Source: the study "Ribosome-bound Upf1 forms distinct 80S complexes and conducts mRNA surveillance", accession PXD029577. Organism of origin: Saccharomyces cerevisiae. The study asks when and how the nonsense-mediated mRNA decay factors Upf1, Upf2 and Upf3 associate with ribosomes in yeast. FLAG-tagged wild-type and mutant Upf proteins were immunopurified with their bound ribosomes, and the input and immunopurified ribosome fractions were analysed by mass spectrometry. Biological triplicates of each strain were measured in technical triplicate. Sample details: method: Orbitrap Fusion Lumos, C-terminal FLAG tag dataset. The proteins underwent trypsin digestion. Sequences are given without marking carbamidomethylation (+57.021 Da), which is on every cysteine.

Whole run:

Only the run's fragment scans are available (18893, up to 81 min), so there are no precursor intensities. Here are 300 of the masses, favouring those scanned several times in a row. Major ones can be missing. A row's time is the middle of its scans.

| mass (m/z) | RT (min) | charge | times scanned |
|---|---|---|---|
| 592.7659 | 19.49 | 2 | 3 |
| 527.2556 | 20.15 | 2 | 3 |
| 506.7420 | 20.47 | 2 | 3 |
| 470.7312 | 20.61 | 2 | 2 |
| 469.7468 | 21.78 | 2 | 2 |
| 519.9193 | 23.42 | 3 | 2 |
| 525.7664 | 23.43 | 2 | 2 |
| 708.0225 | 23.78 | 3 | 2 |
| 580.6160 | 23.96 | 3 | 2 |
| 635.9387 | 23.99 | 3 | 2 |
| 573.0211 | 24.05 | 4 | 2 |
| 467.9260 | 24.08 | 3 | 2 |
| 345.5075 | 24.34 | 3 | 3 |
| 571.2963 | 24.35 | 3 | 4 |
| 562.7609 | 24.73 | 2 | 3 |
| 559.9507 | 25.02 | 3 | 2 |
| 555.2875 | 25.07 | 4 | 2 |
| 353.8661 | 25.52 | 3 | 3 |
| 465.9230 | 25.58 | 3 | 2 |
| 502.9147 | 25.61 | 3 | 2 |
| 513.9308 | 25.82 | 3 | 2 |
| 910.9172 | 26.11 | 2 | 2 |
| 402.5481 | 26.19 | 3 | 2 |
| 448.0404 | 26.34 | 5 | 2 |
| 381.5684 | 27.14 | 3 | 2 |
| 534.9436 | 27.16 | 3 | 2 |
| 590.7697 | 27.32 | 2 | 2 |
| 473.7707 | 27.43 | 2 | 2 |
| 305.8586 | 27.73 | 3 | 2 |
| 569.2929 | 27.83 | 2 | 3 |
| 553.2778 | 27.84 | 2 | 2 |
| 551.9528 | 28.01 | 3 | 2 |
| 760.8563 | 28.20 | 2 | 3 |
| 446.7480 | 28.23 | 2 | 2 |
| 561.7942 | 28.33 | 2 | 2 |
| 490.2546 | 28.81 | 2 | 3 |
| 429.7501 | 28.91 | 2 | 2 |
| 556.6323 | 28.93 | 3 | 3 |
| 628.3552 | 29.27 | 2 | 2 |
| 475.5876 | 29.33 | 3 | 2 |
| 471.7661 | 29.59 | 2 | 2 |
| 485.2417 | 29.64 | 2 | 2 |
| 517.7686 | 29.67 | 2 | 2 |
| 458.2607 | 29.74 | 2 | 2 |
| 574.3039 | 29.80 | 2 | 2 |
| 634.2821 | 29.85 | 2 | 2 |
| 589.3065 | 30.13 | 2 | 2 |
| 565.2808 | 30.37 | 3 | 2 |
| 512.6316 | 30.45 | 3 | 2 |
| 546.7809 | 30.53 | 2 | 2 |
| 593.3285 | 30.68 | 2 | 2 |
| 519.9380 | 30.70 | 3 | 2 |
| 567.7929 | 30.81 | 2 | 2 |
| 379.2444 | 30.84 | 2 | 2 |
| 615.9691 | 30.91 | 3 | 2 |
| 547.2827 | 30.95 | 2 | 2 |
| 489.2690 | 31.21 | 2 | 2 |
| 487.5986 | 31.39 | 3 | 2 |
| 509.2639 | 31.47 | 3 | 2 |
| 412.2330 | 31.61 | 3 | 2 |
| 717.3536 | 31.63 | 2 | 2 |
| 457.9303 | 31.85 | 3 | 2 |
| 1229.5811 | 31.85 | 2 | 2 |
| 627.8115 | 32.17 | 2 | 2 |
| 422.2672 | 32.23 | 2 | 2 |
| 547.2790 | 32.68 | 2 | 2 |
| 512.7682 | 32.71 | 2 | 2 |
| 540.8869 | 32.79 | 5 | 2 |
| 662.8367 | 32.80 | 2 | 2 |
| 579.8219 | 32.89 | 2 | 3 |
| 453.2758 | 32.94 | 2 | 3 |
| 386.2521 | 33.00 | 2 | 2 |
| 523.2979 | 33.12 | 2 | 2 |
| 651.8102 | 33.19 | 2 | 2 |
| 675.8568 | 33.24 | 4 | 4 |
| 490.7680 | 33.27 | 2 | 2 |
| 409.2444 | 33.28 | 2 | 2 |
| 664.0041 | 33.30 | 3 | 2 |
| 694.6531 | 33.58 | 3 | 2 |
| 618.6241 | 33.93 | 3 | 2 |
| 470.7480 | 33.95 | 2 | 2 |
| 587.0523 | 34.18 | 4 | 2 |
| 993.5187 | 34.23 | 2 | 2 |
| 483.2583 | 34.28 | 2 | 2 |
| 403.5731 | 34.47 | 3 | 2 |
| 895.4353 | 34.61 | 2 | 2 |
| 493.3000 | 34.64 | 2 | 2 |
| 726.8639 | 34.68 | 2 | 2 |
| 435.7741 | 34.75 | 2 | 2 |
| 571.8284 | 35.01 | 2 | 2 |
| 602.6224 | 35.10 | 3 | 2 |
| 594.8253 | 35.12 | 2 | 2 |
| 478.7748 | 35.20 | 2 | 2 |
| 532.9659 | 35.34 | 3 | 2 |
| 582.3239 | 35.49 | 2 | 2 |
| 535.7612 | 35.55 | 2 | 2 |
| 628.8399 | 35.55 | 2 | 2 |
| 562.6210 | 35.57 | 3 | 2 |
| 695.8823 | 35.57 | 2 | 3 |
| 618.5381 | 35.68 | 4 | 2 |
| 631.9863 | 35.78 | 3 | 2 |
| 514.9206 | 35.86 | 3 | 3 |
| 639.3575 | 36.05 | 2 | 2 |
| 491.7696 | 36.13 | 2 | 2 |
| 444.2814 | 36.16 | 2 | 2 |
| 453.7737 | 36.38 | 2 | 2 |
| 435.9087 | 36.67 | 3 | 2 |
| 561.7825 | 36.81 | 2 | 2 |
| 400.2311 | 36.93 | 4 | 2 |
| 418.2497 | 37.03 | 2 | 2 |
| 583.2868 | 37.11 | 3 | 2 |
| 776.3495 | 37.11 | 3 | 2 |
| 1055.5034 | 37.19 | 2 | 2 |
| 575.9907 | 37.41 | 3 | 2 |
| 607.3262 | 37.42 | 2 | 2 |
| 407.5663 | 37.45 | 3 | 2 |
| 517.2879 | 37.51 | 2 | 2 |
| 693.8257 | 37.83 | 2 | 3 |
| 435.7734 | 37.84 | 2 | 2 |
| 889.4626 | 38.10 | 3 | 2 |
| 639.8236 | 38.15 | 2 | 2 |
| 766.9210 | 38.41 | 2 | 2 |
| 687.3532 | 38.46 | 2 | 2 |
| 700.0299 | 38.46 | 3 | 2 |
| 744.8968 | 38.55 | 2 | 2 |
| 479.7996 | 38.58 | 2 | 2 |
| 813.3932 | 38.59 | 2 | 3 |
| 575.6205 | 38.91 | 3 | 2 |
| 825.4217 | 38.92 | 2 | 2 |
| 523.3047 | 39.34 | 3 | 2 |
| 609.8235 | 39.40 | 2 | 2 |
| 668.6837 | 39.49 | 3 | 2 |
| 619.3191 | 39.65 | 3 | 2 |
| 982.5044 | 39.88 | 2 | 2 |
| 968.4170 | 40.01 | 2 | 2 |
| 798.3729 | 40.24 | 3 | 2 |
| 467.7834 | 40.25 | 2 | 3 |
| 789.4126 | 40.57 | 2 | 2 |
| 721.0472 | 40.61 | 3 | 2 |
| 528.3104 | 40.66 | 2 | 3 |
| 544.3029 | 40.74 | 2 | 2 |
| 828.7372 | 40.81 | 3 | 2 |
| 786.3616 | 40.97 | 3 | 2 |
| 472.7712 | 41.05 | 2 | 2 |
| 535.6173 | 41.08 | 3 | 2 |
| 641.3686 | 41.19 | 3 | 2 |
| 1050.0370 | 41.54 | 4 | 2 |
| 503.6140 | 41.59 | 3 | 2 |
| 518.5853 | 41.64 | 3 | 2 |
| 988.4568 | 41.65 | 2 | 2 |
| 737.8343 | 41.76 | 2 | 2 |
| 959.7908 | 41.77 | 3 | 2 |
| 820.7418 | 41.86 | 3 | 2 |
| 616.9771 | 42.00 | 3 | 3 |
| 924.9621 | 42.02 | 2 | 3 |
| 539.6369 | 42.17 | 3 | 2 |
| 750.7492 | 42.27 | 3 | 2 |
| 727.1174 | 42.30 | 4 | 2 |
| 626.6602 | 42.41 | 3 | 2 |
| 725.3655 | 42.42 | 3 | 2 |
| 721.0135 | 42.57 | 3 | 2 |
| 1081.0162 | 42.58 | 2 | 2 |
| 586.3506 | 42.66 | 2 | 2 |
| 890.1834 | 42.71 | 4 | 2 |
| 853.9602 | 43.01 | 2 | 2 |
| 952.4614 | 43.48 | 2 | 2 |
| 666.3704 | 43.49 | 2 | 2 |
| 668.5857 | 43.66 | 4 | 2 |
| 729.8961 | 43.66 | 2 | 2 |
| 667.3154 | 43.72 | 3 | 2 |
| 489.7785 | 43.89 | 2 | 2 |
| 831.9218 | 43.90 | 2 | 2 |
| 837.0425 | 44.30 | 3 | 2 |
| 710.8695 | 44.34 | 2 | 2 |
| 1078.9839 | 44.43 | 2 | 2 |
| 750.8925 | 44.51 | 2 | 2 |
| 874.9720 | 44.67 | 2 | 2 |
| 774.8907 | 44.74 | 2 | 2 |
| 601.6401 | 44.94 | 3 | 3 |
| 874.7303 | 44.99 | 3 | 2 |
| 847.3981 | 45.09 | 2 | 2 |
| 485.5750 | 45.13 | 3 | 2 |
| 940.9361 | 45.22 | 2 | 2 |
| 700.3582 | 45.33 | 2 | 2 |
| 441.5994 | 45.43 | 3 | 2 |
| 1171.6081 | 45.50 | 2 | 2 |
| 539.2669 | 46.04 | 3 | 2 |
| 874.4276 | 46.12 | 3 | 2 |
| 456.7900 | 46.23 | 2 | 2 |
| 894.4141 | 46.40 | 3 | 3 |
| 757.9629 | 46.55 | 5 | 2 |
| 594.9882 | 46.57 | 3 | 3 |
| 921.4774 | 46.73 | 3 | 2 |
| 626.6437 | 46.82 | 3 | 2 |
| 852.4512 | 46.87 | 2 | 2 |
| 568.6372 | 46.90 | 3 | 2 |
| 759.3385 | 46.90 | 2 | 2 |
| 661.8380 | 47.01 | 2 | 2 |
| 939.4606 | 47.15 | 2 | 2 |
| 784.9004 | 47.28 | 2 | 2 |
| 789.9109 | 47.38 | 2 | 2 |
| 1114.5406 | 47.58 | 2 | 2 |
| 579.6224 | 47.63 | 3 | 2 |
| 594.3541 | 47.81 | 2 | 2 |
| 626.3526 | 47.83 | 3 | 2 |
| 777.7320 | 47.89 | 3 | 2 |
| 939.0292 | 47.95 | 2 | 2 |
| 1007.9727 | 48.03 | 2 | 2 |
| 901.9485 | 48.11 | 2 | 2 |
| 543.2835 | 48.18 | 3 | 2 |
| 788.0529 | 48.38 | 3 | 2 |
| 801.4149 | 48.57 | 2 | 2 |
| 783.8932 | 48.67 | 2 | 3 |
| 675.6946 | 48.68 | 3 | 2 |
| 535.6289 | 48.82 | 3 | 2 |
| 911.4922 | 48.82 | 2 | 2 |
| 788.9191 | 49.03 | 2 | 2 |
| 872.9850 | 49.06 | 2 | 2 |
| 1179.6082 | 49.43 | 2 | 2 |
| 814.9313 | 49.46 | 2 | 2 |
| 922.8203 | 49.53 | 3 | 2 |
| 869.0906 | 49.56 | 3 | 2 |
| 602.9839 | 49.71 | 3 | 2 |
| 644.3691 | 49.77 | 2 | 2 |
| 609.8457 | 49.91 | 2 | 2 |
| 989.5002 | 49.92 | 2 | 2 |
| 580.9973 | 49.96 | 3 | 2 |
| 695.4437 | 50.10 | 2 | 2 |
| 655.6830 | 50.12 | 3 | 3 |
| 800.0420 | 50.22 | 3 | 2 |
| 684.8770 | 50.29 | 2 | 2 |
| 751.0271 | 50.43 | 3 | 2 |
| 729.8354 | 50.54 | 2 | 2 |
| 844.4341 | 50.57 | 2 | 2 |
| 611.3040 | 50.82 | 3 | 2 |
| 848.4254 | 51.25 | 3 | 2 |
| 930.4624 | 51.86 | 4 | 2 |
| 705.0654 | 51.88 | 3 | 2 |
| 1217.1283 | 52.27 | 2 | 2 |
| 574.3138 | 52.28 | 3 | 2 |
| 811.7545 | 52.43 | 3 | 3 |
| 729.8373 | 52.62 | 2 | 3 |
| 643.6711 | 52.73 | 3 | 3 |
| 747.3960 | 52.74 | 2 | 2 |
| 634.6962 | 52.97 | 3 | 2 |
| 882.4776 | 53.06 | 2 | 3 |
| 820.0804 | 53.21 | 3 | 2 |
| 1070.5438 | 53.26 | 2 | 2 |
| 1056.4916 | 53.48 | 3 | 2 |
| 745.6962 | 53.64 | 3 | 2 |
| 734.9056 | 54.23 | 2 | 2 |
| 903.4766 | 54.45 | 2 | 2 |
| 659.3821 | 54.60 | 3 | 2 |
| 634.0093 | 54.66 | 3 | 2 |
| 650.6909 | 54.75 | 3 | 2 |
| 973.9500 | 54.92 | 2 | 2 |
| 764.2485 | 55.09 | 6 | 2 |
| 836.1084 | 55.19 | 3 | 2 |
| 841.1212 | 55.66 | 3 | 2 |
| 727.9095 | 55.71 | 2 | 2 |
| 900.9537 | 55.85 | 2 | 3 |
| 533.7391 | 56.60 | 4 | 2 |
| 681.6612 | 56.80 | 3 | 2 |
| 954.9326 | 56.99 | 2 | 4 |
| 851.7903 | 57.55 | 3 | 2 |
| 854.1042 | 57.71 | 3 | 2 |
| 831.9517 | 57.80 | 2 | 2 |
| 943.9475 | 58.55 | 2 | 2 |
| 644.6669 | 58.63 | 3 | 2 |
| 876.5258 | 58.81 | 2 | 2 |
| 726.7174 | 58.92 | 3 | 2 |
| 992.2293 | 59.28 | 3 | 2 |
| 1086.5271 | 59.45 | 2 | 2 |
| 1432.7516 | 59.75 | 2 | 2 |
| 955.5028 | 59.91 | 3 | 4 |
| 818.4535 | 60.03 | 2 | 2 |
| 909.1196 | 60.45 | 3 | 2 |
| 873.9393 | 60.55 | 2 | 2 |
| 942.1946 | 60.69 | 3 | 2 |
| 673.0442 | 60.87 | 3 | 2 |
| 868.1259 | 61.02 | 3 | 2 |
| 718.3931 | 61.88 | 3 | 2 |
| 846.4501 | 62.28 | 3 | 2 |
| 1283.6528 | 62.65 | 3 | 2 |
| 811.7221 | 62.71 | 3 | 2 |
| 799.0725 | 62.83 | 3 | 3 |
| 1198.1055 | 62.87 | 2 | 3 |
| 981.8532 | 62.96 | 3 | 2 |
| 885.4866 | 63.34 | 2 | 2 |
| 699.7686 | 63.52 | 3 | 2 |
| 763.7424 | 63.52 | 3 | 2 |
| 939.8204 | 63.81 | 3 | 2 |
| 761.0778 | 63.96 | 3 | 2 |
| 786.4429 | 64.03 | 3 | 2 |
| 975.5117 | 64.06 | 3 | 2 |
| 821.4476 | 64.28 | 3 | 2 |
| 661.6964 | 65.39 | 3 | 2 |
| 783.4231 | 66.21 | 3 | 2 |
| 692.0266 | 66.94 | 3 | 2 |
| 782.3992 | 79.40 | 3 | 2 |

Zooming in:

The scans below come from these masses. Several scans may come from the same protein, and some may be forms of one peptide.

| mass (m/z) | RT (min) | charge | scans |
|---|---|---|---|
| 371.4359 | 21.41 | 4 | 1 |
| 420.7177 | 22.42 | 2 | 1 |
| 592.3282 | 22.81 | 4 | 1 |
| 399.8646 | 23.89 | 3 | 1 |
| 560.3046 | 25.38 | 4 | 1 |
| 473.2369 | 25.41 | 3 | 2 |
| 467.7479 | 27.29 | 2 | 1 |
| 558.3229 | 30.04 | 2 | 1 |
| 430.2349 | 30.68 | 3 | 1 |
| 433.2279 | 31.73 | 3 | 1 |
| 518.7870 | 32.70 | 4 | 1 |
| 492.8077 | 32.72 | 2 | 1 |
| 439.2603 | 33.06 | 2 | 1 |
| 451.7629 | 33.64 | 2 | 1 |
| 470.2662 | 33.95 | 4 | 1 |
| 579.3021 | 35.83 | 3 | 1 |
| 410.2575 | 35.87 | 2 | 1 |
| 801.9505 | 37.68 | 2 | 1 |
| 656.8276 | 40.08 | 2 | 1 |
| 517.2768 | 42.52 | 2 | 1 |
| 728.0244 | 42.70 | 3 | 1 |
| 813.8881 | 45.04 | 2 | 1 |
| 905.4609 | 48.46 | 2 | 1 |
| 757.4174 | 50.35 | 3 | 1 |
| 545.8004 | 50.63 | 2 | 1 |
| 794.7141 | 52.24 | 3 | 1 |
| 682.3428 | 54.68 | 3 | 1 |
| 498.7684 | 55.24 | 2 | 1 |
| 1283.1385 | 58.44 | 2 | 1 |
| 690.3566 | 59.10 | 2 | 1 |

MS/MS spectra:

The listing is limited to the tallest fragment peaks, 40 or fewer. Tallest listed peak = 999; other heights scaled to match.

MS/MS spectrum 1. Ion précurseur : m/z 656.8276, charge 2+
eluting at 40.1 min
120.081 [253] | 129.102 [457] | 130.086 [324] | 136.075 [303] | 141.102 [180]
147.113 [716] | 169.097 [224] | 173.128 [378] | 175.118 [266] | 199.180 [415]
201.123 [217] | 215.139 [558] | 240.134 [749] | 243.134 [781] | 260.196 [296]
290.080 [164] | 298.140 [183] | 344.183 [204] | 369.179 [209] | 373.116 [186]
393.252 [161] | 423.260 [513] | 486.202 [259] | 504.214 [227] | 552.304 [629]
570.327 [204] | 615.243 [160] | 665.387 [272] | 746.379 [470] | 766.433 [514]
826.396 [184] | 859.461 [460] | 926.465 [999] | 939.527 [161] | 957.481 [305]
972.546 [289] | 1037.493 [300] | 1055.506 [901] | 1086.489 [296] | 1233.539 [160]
Labelled peaks:
- 147.113: y1
- 260.196: y2
- 423.260: y3
- 552.304: y4
- 665.387: y5
- 766.433: y6
- 926.465: y7
- 1055.506: y8
- 129.102: y1-H2O
- 130.086: y1-NH3
- 1037.493: y8-H2O
- 240.134: b3-H2O
- 369.179: b4-H2O
- 173.128: internal-SI-CO
- 201.123: internal-SI
- 215.139: internal-TI
- 243.134: internal-IE
- 290.080: internal-EC
- 344.183: internal-TIE
- 504.214: internal-IECT
- 136.075: immonium Y
Assignment: GSIECTIEYLK
Assignment confidence: 0.99
Protein: D-2-hydroxyglutarate--pyruvate transhydrogenase DLD3 (DLD3, P39976)

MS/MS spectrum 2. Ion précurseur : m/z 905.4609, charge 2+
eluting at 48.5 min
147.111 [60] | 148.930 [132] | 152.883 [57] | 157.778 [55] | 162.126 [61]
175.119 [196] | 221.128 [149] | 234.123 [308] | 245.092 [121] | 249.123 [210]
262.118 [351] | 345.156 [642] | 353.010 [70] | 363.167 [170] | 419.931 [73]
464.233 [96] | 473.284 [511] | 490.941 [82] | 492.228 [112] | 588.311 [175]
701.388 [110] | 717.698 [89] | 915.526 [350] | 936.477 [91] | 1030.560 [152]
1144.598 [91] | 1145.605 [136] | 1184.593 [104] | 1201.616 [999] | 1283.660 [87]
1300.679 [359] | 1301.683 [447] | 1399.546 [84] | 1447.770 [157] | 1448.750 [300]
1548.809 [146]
Labelled peaks:
- 175.119: y1
- 473.284: y4
- 588.311: y5
- 701.388: y6
- 915.526: y8
- 1030.560: y9
- 1144.598: y10
- 1201.616: y11
- 1300.679: y12
- 1447.770: y13
- 1548.809: y14
- 262.118: b2
- 363.167: b3
- 1184.593: y11-NH3
- 1283.660: y12-NH3
- 245.092: b2-NH3
- 345.156: b3-H2O
- 492.228: b4-H2O
- 234.123: a2
- 221.128: internal-FT-CO
- 249.123: internal-FT
- 1301.683: y12 M+1
Assignment: NFTFVGNDTLLDQAVR
Assignment confidence: 0.99
Protein: Actin-related protein 5 (ARP5, P53946)

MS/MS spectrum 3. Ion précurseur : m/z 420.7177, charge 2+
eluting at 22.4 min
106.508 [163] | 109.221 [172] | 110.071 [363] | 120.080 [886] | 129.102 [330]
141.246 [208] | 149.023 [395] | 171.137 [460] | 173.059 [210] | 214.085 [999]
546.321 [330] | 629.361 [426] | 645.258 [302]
Labelled peaks:
- 129.102: y1-H2O
- 120.080: immonium F
Assignment: KFEM[Oxidation]AAK
Assignment confidence: 0.30
Protein: SWR1-complex protein 4 (SWC4, P53201), if the peptide is right

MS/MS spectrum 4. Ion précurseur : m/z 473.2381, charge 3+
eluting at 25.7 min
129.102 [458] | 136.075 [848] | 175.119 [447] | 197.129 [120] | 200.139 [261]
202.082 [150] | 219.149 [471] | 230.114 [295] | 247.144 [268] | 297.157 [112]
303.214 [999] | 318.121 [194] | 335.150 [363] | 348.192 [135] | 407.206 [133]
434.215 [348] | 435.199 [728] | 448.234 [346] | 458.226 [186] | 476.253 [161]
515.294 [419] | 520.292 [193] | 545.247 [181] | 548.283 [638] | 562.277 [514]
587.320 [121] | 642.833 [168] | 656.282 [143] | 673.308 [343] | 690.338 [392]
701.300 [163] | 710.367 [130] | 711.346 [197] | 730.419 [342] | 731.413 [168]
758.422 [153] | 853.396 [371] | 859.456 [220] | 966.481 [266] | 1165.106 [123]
Labelled peaks:
- 175.119: y1
- 335.150: y2
- 448.234: y3
- 562.277: y4
- 690.338: y5
- 853.396: y6
- 966.481: y7
- 318.121: y2-NH3
- 545.247: y4-NH3
- 673.308: y5-NH3
- 297.157: b3-H2O
- 434.215: b4-H2O
- 435.199: b4-NH3
- 548.283: b5-NH3
- 710.367: b6-H2O
- 711.346: b6-NH3
- 136.075: immonium Y
Assignment: QSVHLYQNLCR
Assignment confidence: 0.99
Protein: Large ribosomal subunit protein mL67 (MHR1, Q06630)

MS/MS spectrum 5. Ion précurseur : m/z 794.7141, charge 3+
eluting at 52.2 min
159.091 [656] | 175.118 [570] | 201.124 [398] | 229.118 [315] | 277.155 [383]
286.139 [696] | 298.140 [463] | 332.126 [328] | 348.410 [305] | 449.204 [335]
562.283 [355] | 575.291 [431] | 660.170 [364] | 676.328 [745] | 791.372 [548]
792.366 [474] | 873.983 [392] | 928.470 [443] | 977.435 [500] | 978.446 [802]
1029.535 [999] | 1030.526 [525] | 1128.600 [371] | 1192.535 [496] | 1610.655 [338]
Labelled peaks:
- 175.118: y1
- 575.291: y5
- 676.328: y6
- 791.372: y7
- 977.435: y8
- 1192.535: y10
- 286.139: b3
- 449.204: b4
- 562.283: b5
- 201.124: internal-LS
- 229.118: internal-DI
- 277.155: internal-IY
- 159.091: immonium W
Assignment: GDIYLLDATDLSQWDTNASQR
Assignment confidence: 0.90
Protein: tRNA dimethylallyltransferase (MOD5, P07884)

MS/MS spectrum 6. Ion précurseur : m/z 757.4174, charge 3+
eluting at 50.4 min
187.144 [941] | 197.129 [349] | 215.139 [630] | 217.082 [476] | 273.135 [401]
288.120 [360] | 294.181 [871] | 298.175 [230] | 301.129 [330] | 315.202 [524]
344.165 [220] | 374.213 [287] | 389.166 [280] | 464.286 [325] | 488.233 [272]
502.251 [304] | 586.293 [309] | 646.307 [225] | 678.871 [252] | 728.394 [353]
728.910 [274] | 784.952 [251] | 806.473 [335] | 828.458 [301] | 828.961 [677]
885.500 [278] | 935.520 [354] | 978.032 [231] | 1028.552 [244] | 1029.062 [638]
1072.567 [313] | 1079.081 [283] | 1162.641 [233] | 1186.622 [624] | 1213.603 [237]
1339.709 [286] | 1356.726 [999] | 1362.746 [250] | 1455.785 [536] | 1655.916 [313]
Labelled peaks:
- 294.181: y2
- 464.286: y4
- 806.473: y7
- 935.520: y8
- 1072.567: y9
- 1186.622: y10
- 1356.726: y12
- 678.871: y12²⁺
- 1455.785: y13
- 728.394: y13²⁺
- 1655.916: y15
- 828.458: y15²⁺
- 978.032: y18²⁺
- 1028.552: y19²⁺
- 1079.081: y20²⁺
- 215.139: b2
- 502.251: b5
- 1339.709: y12-NH3
- 197.129: b2-H2O
- 298.175: b3-H2O
- 187.144: a2
- 217.082: internal-TD
- 288.120: internal-TDA
- 389.166: internal-TTDA
Assignment: ITTDALSLVGINHETQLGIFK
Assignment confidence: 0.99
Protein: Myosin-4 (MYO4, P32492)

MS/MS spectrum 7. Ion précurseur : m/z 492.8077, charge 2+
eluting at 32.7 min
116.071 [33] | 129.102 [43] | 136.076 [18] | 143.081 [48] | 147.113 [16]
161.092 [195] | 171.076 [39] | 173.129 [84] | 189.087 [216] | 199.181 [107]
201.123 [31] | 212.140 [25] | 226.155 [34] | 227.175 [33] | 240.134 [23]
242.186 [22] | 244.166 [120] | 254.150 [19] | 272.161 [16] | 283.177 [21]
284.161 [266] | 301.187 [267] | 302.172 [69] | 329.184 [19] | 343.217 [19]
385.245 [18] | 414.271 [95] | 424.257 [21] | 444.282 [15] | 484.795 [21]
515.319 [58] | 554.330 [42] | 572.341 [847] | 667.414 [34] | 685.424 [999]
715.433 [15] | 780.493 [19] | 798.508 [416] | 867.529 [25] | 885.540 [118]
Labelled peaks:
- 147.113: y1
- 515.319: y5
- 129.102: y1-H2O
- 240.134: b2-H2O
Assignment: EKVILAPSK
Assignment confidence: 0.20
Could also be: EKVILASPK 0.05
The peaks leave doubt about the order of one residue pair.
Protein: Minichromosome maintenance protein 10 (MCM10, P32354), if the peptide is right

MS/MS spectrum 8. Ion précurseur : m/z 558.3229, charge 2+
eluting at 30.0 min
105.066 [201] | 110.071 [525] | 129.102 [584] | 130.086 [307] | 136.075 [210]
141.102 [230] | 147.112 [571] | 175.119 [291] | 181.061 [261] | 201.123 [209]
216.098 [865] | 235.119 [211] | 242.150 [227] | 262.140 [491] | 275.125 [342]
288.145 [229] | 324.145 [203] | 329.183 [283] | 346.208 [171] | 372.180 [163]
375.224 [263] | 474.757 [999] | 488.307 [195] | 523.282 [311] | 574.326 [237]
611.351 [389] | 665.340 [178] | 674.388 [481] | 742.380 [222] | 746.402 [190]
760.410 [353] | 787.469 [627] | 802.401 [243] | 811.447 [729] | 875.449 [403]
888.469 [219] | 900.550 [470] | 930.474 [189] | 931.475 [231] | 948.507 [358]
Labelled peaks:
- 147.112: y1
- 346.208: y3
- 787.469: y7
- 900.550: y8
- 216.098: b2
- 329.183: b3
- 129.102: y1-H2O
- 130.086: y1-NH3
Assignment: SQLSIQLAQK
Assignment confidence: 0.90
Protein: tRNA dimethylallyltransferase (MOD5, P07884)

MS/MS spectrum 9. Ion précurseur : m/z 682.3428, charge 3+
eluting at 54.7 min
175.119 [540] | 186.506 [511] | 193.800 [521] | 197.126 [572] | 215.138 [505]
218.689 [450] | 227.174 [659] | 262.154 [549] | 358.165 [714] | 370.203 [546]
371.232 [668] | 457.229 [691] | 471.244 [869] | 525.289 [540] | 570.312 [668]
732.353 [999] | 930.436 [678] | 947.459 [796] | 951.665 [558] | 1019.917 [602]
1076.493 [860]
Labelled peaks:
- 175.119: y1
- 262.154: y2
- 732.353: y6
- 947.459: y8
- 1076.493: y9
- 930.436: y8-NH3
Assignment: GLENILSEIENTNDLQSR
Assignment confidence: 0.80
Could also be: ALENVLSEIENTNDLQSR 0.10
More than one peptide fits the precursor and some of the fragments.

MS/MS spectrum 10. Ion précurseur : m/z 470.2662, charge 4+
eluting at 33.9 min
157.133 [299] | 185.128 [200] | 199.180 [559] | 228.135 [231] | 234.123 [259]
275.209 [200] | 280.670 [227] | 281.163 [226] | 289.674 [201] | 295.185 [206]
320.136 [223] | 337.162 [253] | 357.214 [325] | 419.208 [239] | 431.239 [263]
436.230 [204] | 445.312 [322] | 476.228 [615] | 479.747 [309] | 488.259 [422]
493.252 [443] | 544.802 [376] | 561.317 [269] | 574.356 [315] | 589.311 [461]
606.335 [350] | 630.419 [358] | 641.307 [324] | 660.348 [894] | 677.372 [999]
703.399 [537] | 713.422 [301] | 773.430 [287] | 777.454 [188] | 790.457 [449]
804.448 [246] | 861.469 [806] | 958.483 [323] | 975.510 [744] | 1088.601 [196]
Labelled peaks:
- 275.209: y2
- 445.312: y4
- 574.356: y5
- 703.399: y6
- 804.448: y7
- 861.469: y8
- 431.239: y8²⁺
- 975.510: y9
- 488.259: y9²⁺
- 1088.601: y10
- 544.802: y10²⁺
- 337.162: b3
- 436.230: b4
- 493.252: b5
- 606.335: b6
- 677.372: b7
- 790.457: b8
- 958.483: y9-NH3
- 479.747: y9-NH3²⁺
- 320.136: b3-NH3
- 419.208: b4-NH3
- 476.228: b5-NH3
- 589.311: b6-NH3
- 660.348: b7-NH3
- 773.430: b8-NH3
- 157.133: internal-IA-CO
- 185.128: internal-IA
- 228.135: internal-LN
Assignment: QAHVGIALLNGTEEGLKK
Assignment confidence: 0.99
Protein: Endoplasmic reticulum transmembrane helix translocase (SPF1, P39986)

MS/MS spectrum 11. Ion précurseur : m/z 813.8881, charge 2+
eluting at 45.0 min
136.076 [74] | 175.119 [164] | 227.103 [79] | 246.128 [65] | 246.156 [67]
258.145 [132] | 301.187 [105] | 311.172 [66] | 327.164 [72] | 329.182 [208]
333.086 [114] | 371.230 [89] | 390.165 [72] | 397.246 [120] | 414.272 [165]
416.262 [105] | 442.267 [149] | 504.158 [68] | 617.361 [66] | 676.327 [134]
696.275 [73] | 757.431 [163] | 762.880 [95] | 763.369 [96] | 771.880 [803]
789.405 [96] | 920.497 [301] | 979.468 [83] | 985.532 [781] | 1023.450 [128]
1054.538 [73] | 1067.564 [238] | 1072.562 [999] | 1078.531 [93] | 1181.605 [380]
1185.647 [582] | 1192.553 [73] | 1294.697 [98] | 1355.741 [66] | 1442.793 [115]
Labelled peaks:
- 175.119: y1
- 416.262: y3
- 757.431: y6
- 920.497: y7
- 1067.564: y8
- 1181.605: y9
- 1294.697: y10
- 333.086: b3
- 136.076: immonium Y
Assignment: GDCLNFYNNILQR
Assignment confidence: 0.99
Protein: RNA-binding protein NAB6 (NAB6, Q03735)

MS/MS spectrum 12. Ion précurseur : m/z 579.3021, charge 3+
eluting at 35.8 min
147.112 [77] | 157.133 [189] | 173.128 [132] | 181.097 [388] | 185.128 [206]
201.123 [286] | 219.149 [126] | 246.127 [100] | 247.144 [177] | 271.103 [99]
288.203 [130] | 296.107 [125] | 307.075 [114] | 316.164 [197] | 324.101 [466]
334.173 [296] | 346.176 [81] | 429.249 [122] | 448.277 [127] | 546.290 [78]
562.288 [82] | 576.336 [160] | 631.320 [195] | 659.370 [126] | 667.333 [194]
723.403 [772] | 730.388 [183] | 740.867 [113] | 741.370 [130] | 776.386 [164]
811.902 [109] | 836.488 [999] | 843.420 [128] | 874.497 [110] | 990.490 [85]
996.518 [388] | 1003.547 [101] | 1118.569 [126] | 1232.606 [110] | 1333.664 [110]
Labelled peaks:
- 288.203: y2
- 546.290: y4
- 659.370: y5
- 874.497: y7
- 1003.547: y8
- 1118.569: y9
- 1232.606: y10
- 1333.664: y11
- 667.333: y11²⁺
- 740.867: y12²⁺
- 776.386: y13²⁺
- 811.902: y14²⁺
- 185.128: b2
- 157.133: a2
- 741.370: y12²⁺ M+1
Assignment: IAAFTNDESKLEELR
Assignment confidence: 0.99
Protein: Large ribosomal subunit protein uL1m (MRPL1, Q04599)
Probably co-isolated: YCIFQTTVK [z=2] - y1 147.112, b2 324.101, y4 448.277, y5 576.336, y6 723.403, y7 836.488, y8 996.518

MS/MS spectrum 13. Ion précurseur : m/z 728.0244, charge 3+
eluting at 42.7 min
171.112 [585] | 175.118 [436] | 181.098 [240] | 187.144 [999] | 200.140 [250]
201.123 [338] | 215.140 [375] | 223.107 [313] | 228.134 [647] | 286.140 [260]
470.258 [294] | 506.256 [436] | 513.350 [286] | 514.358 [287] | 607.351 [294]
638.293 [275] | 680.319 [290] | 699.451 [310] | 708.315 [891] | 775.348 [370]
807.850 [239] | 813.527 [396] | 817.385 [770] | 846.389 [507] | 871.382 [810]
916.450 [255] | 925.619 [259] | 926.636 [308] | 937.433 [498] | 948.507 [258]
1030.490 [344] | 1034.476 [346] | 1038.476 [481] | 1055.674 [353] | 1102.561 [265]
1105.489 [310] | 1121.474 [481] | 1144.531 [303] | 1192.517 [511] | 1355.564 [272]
Labelled peaks:
- 506.256: y5
- 708.315: y7
- 871.382: y8
- 1121.474: y10
- 215.140: b2
- 948.507: b8
- 187.144: a2
Assignment: TLFTKEDLLSYYSDTGSNK
Assignment confidence: 0.90
Protein: Protein EFR3 (EFR3, Q03653)
Probably co-isolated: AVGIDLGTTYSCVAHFSNDR [z=3] - b2 171.112, y1 175.118, b3 228.134, y5 638.293, y6 775.348, y7 846.389, y9 1105.489, y10 1192.517

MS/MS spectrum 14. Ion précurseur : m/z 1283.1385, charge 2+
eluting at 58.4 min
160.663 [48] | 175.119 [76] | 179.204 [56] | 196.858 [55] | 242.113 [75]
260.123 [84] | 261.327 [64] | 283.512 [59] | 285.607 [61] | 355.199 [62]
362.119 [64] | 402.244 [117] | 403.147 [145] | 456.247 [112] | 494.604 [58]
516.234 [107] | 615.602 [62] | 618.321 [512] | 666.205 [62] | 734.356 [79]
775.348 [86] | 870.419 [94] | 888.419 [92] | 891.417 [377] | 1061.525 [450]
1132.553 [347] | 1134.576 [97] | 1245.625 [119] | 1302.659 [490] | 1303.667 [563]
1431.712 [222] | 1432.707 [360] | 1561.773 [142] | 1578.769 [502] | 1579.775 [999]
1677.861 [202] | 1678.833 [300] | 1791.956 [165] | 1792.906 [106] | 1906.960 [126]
Labelled peaks:
- 175.119: y1
- 402.244: y3
- 618.321: y5
- 891.417: y8
- 1061.525: y10
- 1132.553: y11
- 1245.625: y12
- 1302.659: y13
- 1431.712: y14
- 1578.769: y15
- 1677.861: y16
- 260.123: b3
- 775.348: b8
- 888.419: b9
- 1134.576: b11
- 1561.773: b16
- 242.113: b3-H2O
- 355.199: b4-H2O
- 456.247: b5-H2O
- 870.419: b9-H2O
- 403.147: internal-TGED
- 1303.667: y13 M+1
- 1432.707: y14 M+1
Assignment: TGTLTGEDLVFEGLAGISADSENIR
Assignment confidence: 0.99
Protein: Endoplasmic reticulum transmembrane helix translocase (SPF1, P39986)

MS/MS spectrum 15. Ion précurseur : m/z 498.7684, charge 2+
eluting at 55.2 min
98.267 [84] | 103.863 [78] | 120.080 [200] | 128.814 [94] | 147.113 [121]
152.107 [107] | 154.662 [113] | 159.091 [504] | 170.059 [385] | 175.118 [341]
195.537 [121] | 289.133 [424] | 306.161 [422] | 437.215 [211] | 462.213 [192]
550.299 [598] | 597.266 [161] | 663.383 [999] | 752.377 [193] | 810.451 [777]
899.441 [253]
Labelled peaks:
- 175.118: y1
- 437.215: y3
- 550.299: y4
- 663.383: y5
- 810.451: y6
- 306.161: a2
- 120.080: immonium F
- 159.091: immonium W
Assignment: WFLIFDR
Assignment confidence: 0.99
Protein: SWR1-complex protein 4 (SWC4, P53201)

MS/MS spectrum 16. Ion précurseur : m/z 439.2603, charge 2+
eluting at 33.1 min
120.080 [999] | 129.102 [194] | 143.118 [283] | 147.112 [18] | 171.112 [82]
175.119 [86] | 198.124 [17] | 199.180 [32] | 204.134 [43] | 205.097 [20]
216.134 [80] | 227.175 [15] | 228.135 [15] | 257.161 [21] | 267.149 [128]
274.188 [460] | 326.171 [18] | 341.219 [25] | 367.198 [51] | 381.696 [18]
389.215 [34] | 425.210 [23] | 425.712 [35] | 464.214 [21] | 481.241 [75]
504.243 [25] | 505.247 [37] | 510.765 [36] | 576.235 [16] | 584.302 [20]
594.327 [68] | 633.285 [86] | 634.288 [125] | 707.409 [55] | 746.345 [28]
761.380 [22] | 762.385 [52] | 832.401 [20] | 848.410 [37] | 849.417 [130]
Labelled peaks:
- 147.112: y1
- 204.134: y2
- 367.198: y3
- 481.241: y4
- 594.327: y5
- 707.409: y6
- 171.112: b2
- 129.102: y1-H2O
- 464.214: y4-NH3
- 143.118: a2
Assignment: GLLINYGK
Assignment confidence: 0.99
Protein: RNA-binding protein NAB6 (NAB6, Q03735)

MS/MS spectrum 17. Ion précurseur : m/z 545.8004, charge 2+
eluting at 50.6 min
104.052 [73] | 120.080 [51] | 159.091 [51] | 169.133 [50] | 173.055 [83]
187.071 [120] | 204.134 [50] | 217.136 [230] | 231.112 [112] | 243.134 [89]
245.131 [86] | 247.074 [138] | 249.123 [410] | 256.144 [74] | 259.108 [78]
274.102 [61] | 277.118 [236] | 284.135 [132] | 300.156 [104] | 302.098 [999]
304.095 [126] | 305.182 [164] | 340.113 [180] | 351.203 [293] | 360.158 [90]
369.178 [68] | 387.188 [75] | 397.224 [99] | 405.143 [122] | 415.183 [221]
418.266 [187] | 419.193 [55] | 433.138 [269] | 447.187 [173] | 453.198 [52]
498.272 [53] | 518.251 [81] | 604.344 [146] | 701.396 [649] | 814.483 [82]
Labelled peaks:
- 204.134: y2
- 305.182: y3
- 418.266: y4
- 604.344: y5
- 701.396: y6
- 351.203: y6²⁺
- 814.483: y7
- 277.118: b2
- 259.108: b2-H2O
- 249.123: a2
- 397.224: internal-LPW
- 498.272: internal-PWLT
- 120.080: immonium F
- 159.091: immonium W
Assignment: EFLPWLTGK
Assignment confidence: 0.99
Protein: tRNA dimethylallyltransferase (MOD5, P07884)

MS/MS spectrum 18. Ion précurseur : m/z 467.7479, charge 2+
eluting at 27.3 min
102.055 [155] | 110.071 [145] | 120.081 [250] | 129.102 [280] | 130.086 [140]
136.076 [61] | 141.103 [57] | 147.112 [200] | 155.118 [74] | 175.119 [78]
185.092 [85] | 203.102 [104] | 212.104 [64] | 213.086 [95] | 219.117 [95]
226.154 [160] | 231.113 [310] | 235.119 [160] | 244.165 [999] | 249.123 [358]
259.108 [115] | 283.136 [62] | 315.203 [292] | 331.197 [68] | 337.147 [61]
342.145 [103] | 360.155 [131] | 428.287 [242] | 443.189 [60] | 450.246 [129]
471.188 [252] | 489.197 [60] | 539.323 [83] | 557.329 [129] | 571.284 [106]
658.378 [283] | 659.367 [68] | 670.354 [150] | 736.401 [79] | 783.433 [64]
Labelled peaks:
- 147.112: y1
- 244.165: y2
- 315.203: y3
- 428.287: y4
- 557.329: y5
- 658.378: y6
- 129.102: y1-H2O
- 130.086: y1-NH3
- 226.154: y2-H2O
- 539.323: y5-H2O
- 259.108: b2-H2O
- 360.155: b3-H2O
- 489.197: b4-H2O
- 102.055: a1
- 249.123: a2
- 120.081: immonium F
Assignment: EFTELAPK
Assignment confidence: 0.99
Protein: Something about silencing protein 10 (SAS10, Q12136)

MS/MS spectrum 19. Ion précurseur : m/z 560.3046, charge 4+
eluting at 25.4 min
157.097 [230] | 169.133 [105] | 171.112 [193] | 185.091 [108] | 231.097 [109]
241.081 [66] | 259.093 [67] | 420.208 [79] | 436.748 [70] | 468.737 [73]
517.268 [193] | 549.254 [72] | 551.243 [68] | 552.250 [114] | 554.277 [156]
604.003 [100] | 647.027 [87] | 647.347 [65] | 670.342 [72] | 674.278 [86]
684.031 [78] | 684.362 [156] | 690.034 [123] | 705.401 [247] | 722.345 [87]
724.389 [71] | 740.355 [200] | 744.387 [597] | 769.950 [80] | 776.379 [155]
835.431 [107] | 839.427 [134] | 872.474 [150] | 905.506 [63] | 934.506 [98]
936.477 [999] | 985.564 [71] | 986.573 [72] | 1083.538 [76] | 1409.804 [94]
Labelled peaks:
- 647.347: y6
- 744.387: y7
- 872.474: y8
- 436.748: y8²⁺
- 985.564: y9
- 1409.804: y13
- 705.401: y13²⁺
- 905.506: y17²⁺
- 604.003: y17³⁺
- 647.027: y18³⁺
- 690.034: y19³⁺
- 171.112: b2
- 986.573: y9 M+1
Assignment: AVEEANSKPVEVIKPNGLSEK
Assignment confidence: 0.90
Protein: Endoplasmic reticulum transmembrane helix translocase (SPF1, P39986)

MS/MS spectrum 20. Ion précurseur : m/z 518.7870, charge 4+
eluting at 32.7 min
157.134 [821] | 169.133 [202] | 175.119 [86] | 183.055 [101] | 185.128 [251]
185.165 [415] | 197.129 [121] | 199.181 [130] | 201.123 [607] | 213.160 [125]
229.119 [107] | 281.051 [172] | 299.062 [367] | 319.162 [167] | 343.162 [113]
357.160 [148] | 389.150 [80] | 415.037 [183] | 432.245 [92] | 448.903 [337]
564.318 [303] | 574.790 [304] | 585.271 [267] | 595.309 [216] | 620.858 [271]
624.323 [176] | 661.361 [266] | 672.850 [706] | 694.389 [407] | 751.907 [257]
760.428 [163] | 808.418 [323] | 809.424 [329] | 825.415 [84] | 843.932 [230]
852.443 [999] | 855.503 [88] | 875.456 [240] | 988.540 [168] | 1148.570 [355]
Labelled peaks:
- 175.119: y1
- 564.318: y9²⁺
- 620.858: y10²⁺
- 694.389: y11²⁺
- 751.907: y12²⁺
- 852.443: y14²⁺
- 185.128: b2
- 843.932: y14-NH3²⁺
- 157.134: a2
Assignment: AIAISNDFISNRPIKQER
Assignment confidence: 0.90
Protein: tRNA dimethylallyltransferase (MOD5, P07884)
Probably co-isolated: VLPVCLDVGTNNKK [z=3] - b2 213.160, y6 661.361, y7 760.428, y8 875.456, y9 988.540, y10 1148.570

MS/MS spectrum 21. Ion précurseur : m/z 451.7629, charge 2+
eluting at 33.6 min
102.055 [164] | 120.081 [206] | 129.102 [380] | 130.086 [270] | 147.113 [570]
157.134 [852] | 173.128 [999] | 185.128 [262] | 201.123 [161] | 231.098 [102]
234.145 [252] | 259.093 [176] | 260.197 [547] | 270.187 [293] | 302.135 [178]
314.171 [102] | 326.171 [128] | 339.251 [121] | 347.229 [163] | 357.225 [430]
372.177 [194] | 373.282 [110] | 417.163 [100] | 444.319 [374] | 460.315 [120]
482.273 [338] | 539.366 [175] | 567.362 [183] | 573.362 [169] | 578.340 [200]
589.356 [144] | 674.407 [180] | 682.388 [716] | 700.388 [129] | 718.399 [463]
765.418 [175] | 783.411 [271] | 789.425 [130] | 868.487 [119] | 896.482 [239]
Labelled peaks:
- 147.113: y1
- 234.145: y2
- 347.229: y3
- 460.315: y4
- 589.356: y5
- 718.399: y6
- 185.128: b2
- 314.171: b3
- 129.102: y1-H2O
- 130.086: y1-NH3
- 700.388: y6-H2O
- 157.134: a2
- 372.177: internal-LEE
- 102.055: immonium E
Assignment: ALEELLSK
Assignment confidence: 0.99
Protein: tRNA dimethylallyltransferase (MOD5, P07884)

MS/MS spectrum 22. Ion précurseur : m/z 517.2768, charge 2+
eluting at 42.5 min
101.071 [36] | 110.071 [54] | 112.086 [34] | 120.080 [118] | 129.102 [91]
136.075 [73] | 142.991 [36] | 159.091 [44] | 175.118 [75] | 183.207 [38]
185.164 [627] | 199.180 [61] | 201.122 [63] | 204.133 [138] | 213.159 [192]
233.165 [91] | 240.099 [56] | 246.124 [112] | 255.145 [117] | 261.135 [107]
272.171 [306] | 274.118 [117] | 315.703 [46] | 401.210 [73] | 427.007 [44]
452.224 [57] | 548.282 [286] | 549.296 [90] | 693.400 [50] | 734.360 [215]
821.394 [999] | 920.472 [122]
Labelled peaks:
- 175.118: y1
- 272.171: y2
- 401.210: y3
- 548.282: y4
- 734.360: y5
- 821.394: y6
- 213.159: b2
- 255.145: y2-NH3
- 452.224: y7-NH3²⁺
- 185.164: a2
- 246.124: internal-SW-CO
- 274.118: internal-SW
- 112.086: immonium R-NH3
- 120.080: immonium F
- 159.091: immonium W
Assignment: LVSWFEPR
Assignment confidence: 0.99
Protein: Myosin-4 (MYO4, P32492)

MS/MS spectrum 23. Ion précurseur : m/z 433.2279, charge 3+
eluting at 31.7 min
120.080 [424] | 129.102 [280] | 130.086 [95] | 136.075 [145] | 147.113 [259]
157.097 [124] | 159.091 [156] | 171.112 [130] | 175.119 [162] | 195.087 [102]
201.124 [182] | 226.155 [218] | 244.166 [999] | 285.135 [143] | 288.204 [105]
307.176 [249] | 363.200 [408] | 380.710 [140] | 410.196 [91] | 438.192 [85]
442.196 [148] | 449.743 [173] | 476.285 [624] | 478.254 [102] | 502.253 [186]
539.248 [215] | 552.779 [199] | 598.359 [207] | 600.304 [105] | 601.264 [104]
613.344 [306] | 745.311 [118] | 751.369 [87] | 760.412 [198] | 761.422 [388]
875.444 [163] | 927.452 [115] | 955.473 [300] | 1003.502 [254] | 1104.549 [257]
Labelled peaks:
- 147.113: y1
- 244.166: y2
- 598.359: y6
- 761.422: y7
- 449.743: y8²⁺
- 478.254: y9²⁺
- 157.097: b2
- 130.086: y1-NH3
- 226.155: y2-H2O
- 129.102: a2
- 438.192: internal-GWGH
- 136.075: immonium Y
- 159.091: immonium W
Assignment: VGWGHYSGPLPK
Assignment confidence: 0.99
Protein: RNA-binding protein NAB6 (NAB6, Q03735)

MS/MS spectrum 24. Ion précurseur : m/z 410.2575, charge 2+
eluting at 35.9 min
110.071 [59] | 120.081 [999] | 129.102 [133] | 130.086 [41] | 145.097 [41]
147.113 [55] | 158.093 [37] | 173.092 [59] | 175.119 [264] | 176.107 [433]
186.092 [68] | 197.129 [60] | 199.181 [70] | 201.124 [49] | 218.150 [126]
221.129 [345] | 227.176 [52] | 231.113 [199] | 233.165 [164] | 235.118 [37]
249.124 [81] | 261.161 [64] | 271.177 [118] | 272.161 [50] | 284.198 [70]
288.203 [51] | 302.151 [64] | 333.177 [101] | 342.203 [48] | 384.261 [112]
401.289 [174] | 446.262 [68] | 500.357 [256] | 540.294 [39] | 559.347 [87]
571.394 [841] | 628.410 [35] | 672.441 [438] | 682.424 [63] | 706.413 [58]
Labelled peaks:
- 175.119: y1
- 288.203: y2
- 401.289: y3
- 500.357: y4
- 571.394: y5
- 672.441: y6
- 249.124: b2
- 158.093: y1-NH3
- 271.177: y2-NH3
- 384.261: y3-NH3
- 231.113: b2-H2O
- 302.151: b3-H2O
- 221.129: a2
- 145.097: internal-TA-CO
- 173.092: internal-TA
- 199.181: internal-LL-CO
- 227.176: internal-LL
- 272.161: internal-TAV
- 284.198: internal-AVL
- 120.081: immonium F
Assignment: FTAVLLR
Assignment confidence: 0.99
Protein: Nucleolar complex protein 14 (NOP14, Q99207)

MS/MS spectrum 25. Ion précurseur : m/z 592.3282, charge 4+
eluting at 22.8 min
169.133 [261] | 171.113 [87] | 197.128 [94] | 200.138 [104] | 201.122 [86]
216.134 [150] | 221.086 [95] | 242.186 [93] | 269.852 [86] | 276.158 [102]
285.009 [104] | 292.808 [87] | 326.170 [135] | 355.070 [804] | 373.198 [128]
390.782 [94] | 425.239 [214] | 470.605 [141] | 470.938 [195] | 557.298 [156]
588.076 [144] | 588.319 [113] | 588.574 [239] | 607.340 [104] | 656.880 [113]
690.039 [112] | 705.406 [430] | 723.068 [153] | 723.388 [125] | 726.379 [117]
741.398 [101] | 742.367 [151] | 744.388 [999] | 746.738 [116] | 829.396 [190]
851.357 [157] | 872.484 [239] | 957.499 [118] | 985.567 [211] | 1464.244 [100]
Against scan 19, the neutral mass is about 128.09 Da heavier. Recurring here: that scan's y7, y8, y9, y13²⁺ and y19³⁺.
Labelled peaks:
- 276.158: y2
- 744.388: y7
- 872.484: y8
- 985.567: y9
- 607.340: y11²⁺
- 656.880: y12²⁺
- 705.406: y13²⁺
- 470.605: y13³⁺
- 690.039: y19³⁺
- 723.068: y20³⁺
- 746.738: y21³⁺
- 200.138: b2
- 557.298: b5
- 742.367: b7
- 829.396: b8
- 957.499: b9
- 726.379: y7-H2O
- 588.076: p-NH3⁴⁺
- 169.133: internal-PV-CO
- 171.113: internal-AV
- 197.128: internal-PV
- 201.122: internal-LS
- 216.134: internal-SK
- 242.186: internal-IK
- 326.170: internal-PVE
- 425.239: internal-PVEV
- 470.938: y13³⁺ M+1
Assignment: KAVEEANSKPVEVIKPNGLSEK
Assignment confidence: 0.99
Protein: Endoplasmic reticulum transmembrane helix translocase (SPF1, P39986)

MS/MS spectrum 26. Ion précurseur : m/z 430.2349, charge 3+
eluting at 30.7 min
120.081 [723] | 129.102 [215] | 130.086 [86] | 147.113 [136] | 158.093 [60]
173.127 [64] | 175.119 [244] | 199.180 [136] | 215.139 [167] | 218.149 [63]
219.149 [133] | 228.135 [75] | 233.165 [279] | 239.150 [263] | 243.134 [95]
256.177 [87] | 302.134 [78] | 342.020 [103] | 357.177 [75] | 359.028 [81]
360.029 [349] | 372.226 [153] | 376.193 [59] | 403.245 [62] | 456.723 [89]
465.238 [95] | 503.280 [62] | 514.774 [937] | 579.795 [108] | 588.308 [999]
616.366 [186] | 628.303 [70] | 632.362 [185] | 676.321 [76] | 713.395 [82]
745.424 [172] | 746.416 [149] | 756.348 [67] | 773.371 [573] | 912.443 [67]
Labelled peaks:
- 175.119: y1
- 376.193: y3
- 676.321: y5
- 773.371: y6
- 465.238: y7²⁺
- 514.774: y8²⁺
- 588.308: y9²⁺
- 158.093: y1-NH3
- 756.348: y6-NH3
- 912.443: y7-NH3
- 456.723: y7-NH3²⁺
- 579.795: y9-NH3²⁺
- 233.165: a2
- 256.177: internal-VR
- 403.245: internal-FVR
- 120.081: immonium F
Assignment: LFVRPNWSNR
Assignment confidence: 0.99
Protein: Large ribosomal subunit protein mL67 (MHR1, Q06630)

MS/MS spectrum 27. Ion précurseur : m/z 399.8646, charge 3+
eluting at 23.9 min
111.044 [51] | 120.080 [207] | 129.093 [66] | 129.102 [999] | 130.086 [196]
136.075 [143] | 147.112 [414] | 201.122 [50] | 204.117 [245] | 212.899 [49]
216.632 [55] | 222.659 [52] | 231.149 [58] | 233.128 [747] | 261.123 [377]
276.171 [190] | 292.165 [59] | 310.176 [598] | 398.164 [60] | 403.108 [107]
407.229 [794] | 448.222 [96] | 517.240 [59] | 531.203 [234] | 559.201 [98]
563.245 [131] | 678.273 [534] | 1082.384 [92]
Labelled peaks:
- 147.112: y1
- 310.176: y2
- 407.229: y3
- 204.117: y3²⁺
- 276.171: b2
- 448.222: b4
- 563.245: b5
- 678.273: b6
- 129.102: y1-H2O
- 130.086: y1-NH3
- 292.165: y2-H2O
- 517.240: b9-H2O²⁺
- 233.128: internal-PY-CO
- 261.123: internal-PY
- 403.108: internal-GDDD
- 120.080: immonium F
- 136.075: immonium Y
Assignment: FKGDDDIPYK
Assignment confidence: 0.99
Protein: Something about silencing protein 10 (SAS10, Q12136)

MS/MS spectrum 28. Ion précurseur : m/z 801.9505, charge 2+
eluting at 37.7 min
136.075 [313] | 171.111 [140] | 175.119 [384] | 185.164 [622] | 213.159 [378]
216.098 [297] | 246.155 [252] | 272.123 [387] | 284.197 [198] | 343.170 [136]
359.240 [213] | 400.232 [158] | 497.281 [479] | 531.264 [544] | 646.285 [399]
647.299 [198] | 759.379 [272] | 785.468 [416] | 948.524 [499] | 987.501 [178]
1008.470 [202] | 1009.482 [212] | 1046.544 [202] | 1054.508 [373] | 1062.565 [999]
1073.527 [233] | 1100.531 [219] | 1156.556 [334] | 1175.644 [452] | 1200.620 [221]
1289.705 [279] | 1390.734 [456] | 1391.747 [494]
Labelled peaks:
- 175.119: y1
- 246.155: y2
- 359.240: y3
- 785.468: y7
- 948.524: y8
- 1062.565: y9
- 1175.644: y10
- 1289.705: y11
- 1390.734: y12
- 213.159: b2
- 185.164: a2
- 216.098: internal-TN
- 136.075: immonium Y
- 1391.747: y12 M+1
Assignment: IVTNLNYNQALIAR
Assignment confidence: 0.99
Protein: Myosin-4 (MYO4, P32492)

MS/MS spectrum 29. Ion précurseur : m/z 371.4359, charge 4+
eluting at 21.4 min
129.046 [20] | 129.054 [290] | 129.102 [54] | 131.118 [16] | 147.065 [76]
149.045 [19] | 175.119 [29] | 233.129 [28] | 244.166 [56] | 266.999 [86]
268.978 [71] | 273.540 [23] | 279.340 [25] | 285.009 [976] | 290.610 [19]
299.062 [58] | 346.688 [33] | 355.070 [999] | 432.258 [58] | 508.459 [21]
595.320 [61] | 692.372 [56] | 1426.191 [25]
Against scan 27, this peptide measures about 285.14 Da heavier. Shifted by that mass, divided by the ion's charge: that scan's y1 to 432.258 (y3 here), y2 to 595.320 (y4 here), y3 to 692.372 (y5 here), y3²⁺ to 346.688 (y5²⁺ here).
Labelled peaks:
- 175.119: y1
- 432.258: y3
- 595.320: y4
- 692.372: y5
- 346.688: y5²⁺
Assignment: FKGDDDIPYKER
Assignment confidence: 0.90
Protein: Something about silencing protein 10 (SAS10, Q12136)

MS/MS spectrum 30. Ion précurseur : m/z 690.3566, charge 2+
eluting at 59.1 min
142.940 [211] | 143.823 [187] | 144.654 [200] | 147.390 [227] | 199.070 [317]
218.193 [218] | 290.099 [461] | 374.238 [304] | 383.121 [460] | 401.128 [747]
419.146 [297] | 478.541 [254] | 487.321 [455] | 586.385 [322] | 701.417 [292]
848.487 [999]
Labelled peaks:
- 374.238: y3
- 487.321: y4
- 586.385: y5
- 701.417: y6
- 848.487: y7
- 419.146: b4
- 199.070: b2-H2O
- 401.128: b4-H2O
- 290.099: internal-SSD
Assignment: [Acetyl]-SSSDIFDVLNIK
Assignment confidence: 0.99
Protein: SWR1-complex protein 4 (SWC4, P53201)

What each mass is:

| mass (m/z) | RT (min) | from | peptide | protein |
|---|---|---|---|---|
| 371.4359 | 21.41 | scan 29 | FKGDDDIPYKER | SAS10 |
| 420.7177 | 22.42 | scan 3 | KFEM[Oxidation]AAK (only a guess) | SWC4, if the peptide is right |
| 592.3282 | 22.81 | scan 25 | KAVEEANSKPVEVIKPNGLSEK | SPF1 |
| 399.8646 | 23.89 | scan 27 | FKGDDDIPYK | SAS10 |
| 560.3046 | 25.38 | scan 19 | AVEEANSKPVEVIKPNGLSEK | SPF1 |
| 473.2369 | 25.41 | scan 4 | QSVHLYQNLCR | MHR1 |
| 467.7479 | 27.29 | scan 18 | EFTELAPK | SAS10 |
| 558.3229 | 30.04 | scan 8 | SQLSIQLAQK | MOD5 |
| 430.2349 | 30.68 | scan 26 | LFVRPNWSNR | MHR1 |
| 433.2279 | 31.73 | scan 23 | VGWGHYSGPLPK | NAB6 |
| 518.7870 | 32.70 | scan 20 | AIAISNDFISNRPIKQER | MOD5 |
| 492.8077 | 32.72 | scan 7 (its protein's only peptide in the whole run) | EKVILAPSK (only a guess) | MCM10, if the peptide is right (rests on one peptide) |
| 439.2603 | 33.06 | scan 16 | GLLINYGK | NAB6 |
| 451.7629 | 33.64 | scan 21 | ALEELLSK | MOD5 |
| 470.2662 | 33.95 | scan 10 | QAHVGIALLNGTEEGLKK | SPF1 |
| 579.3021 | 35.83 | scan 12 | IAAFTNDESKLEELR | MRPL1 |
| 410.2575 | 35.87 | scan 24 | FTAVLLR | NOP14 |
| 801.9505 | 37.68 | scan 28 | IVTNLNYNQALIAR | MYO4 |
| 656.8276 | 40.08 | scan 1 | GSIECTIEYLK | DLD3 |
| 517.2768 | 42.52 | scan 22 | LVSWFEPR | MYO4 |
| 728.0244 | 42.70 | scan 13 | TLFTKEDLLSYYSDTGSNK | EFR3 |
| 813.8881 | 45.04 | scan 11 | GDCLNFYNNILQR | NAB6 |
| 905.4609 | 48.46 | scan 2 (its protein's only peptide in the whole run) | NFTFVGNDTLLDQAVR | ARP5 (rests on one peptide) |
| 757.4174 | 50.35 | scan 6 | ITTDALSLVGINHETQLGIFK | MYO4 |
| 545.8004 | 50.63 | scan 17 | EFLPWLTGK | MOD5 |
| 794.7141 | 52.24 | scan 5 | GDIYLLDATDLSQWDTNASQR | MOD5 |
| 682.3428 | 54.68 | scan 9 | GLENILSEIENTNDLQSR (uncertain) | - |
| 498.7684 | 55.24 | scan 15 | WFLIFDR | SWC4 |
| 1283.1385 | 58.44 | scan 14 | TGTLTGEDLVFEGLAGISADSENIR | SPF1 |
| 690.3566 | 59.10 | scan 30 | [Acetyl]-SSSDIFDVLNIK | SWC4 |

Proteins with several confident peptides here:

- Scans 4 and 26: 2 peptides of Large ribosomal subunit protein mL67 (MHR1, Q06630). These scans cover residues 53-62 and 84-94 of its 226 residues.
- Scans 5, 8, 17, 20 and 21: 5 peptides of tRNA dimethylallyltransferase (MOD5, P07884). These scans cover residues 28-37, 262-270, 310-348 and 352-359 of its 428 residues.
- Scans 6, 22 and 28: 3 peptides of Myosin-4 (MYO4, P32492). These scans cover residues 315-335, 394-407 and 1338-1345 of its 1471 residues.
- Scans 10, 14, 19 and 25: 4 peptides of Endoplasmic reticulum transmembrane helix translocase (SPF1, P39986). These scans cover residues 489-513, 826-843 and 908-929 of its 1215 residues.
- Scans 11, 16 and 23: 3 peptides of RNA-binding protein NAB6 (NAB6, Q03735). These scans cover residues 272-284, 721-732 and 848-855 of its 1134 residues.
- Scans 15 and 30: 2 peptides of SWR1-complex protein 4 (SWC4, P53201). These scans cover residues 2-13 and 183-189 of its 476 residues. Scan 3 may belong here too.
- Scans 18, 27 and 29: 3 peptides of Something about silencing protein 10 (SAS10, Q12136). These scans cover residues 226-233 and 434-445 of its 610 residues.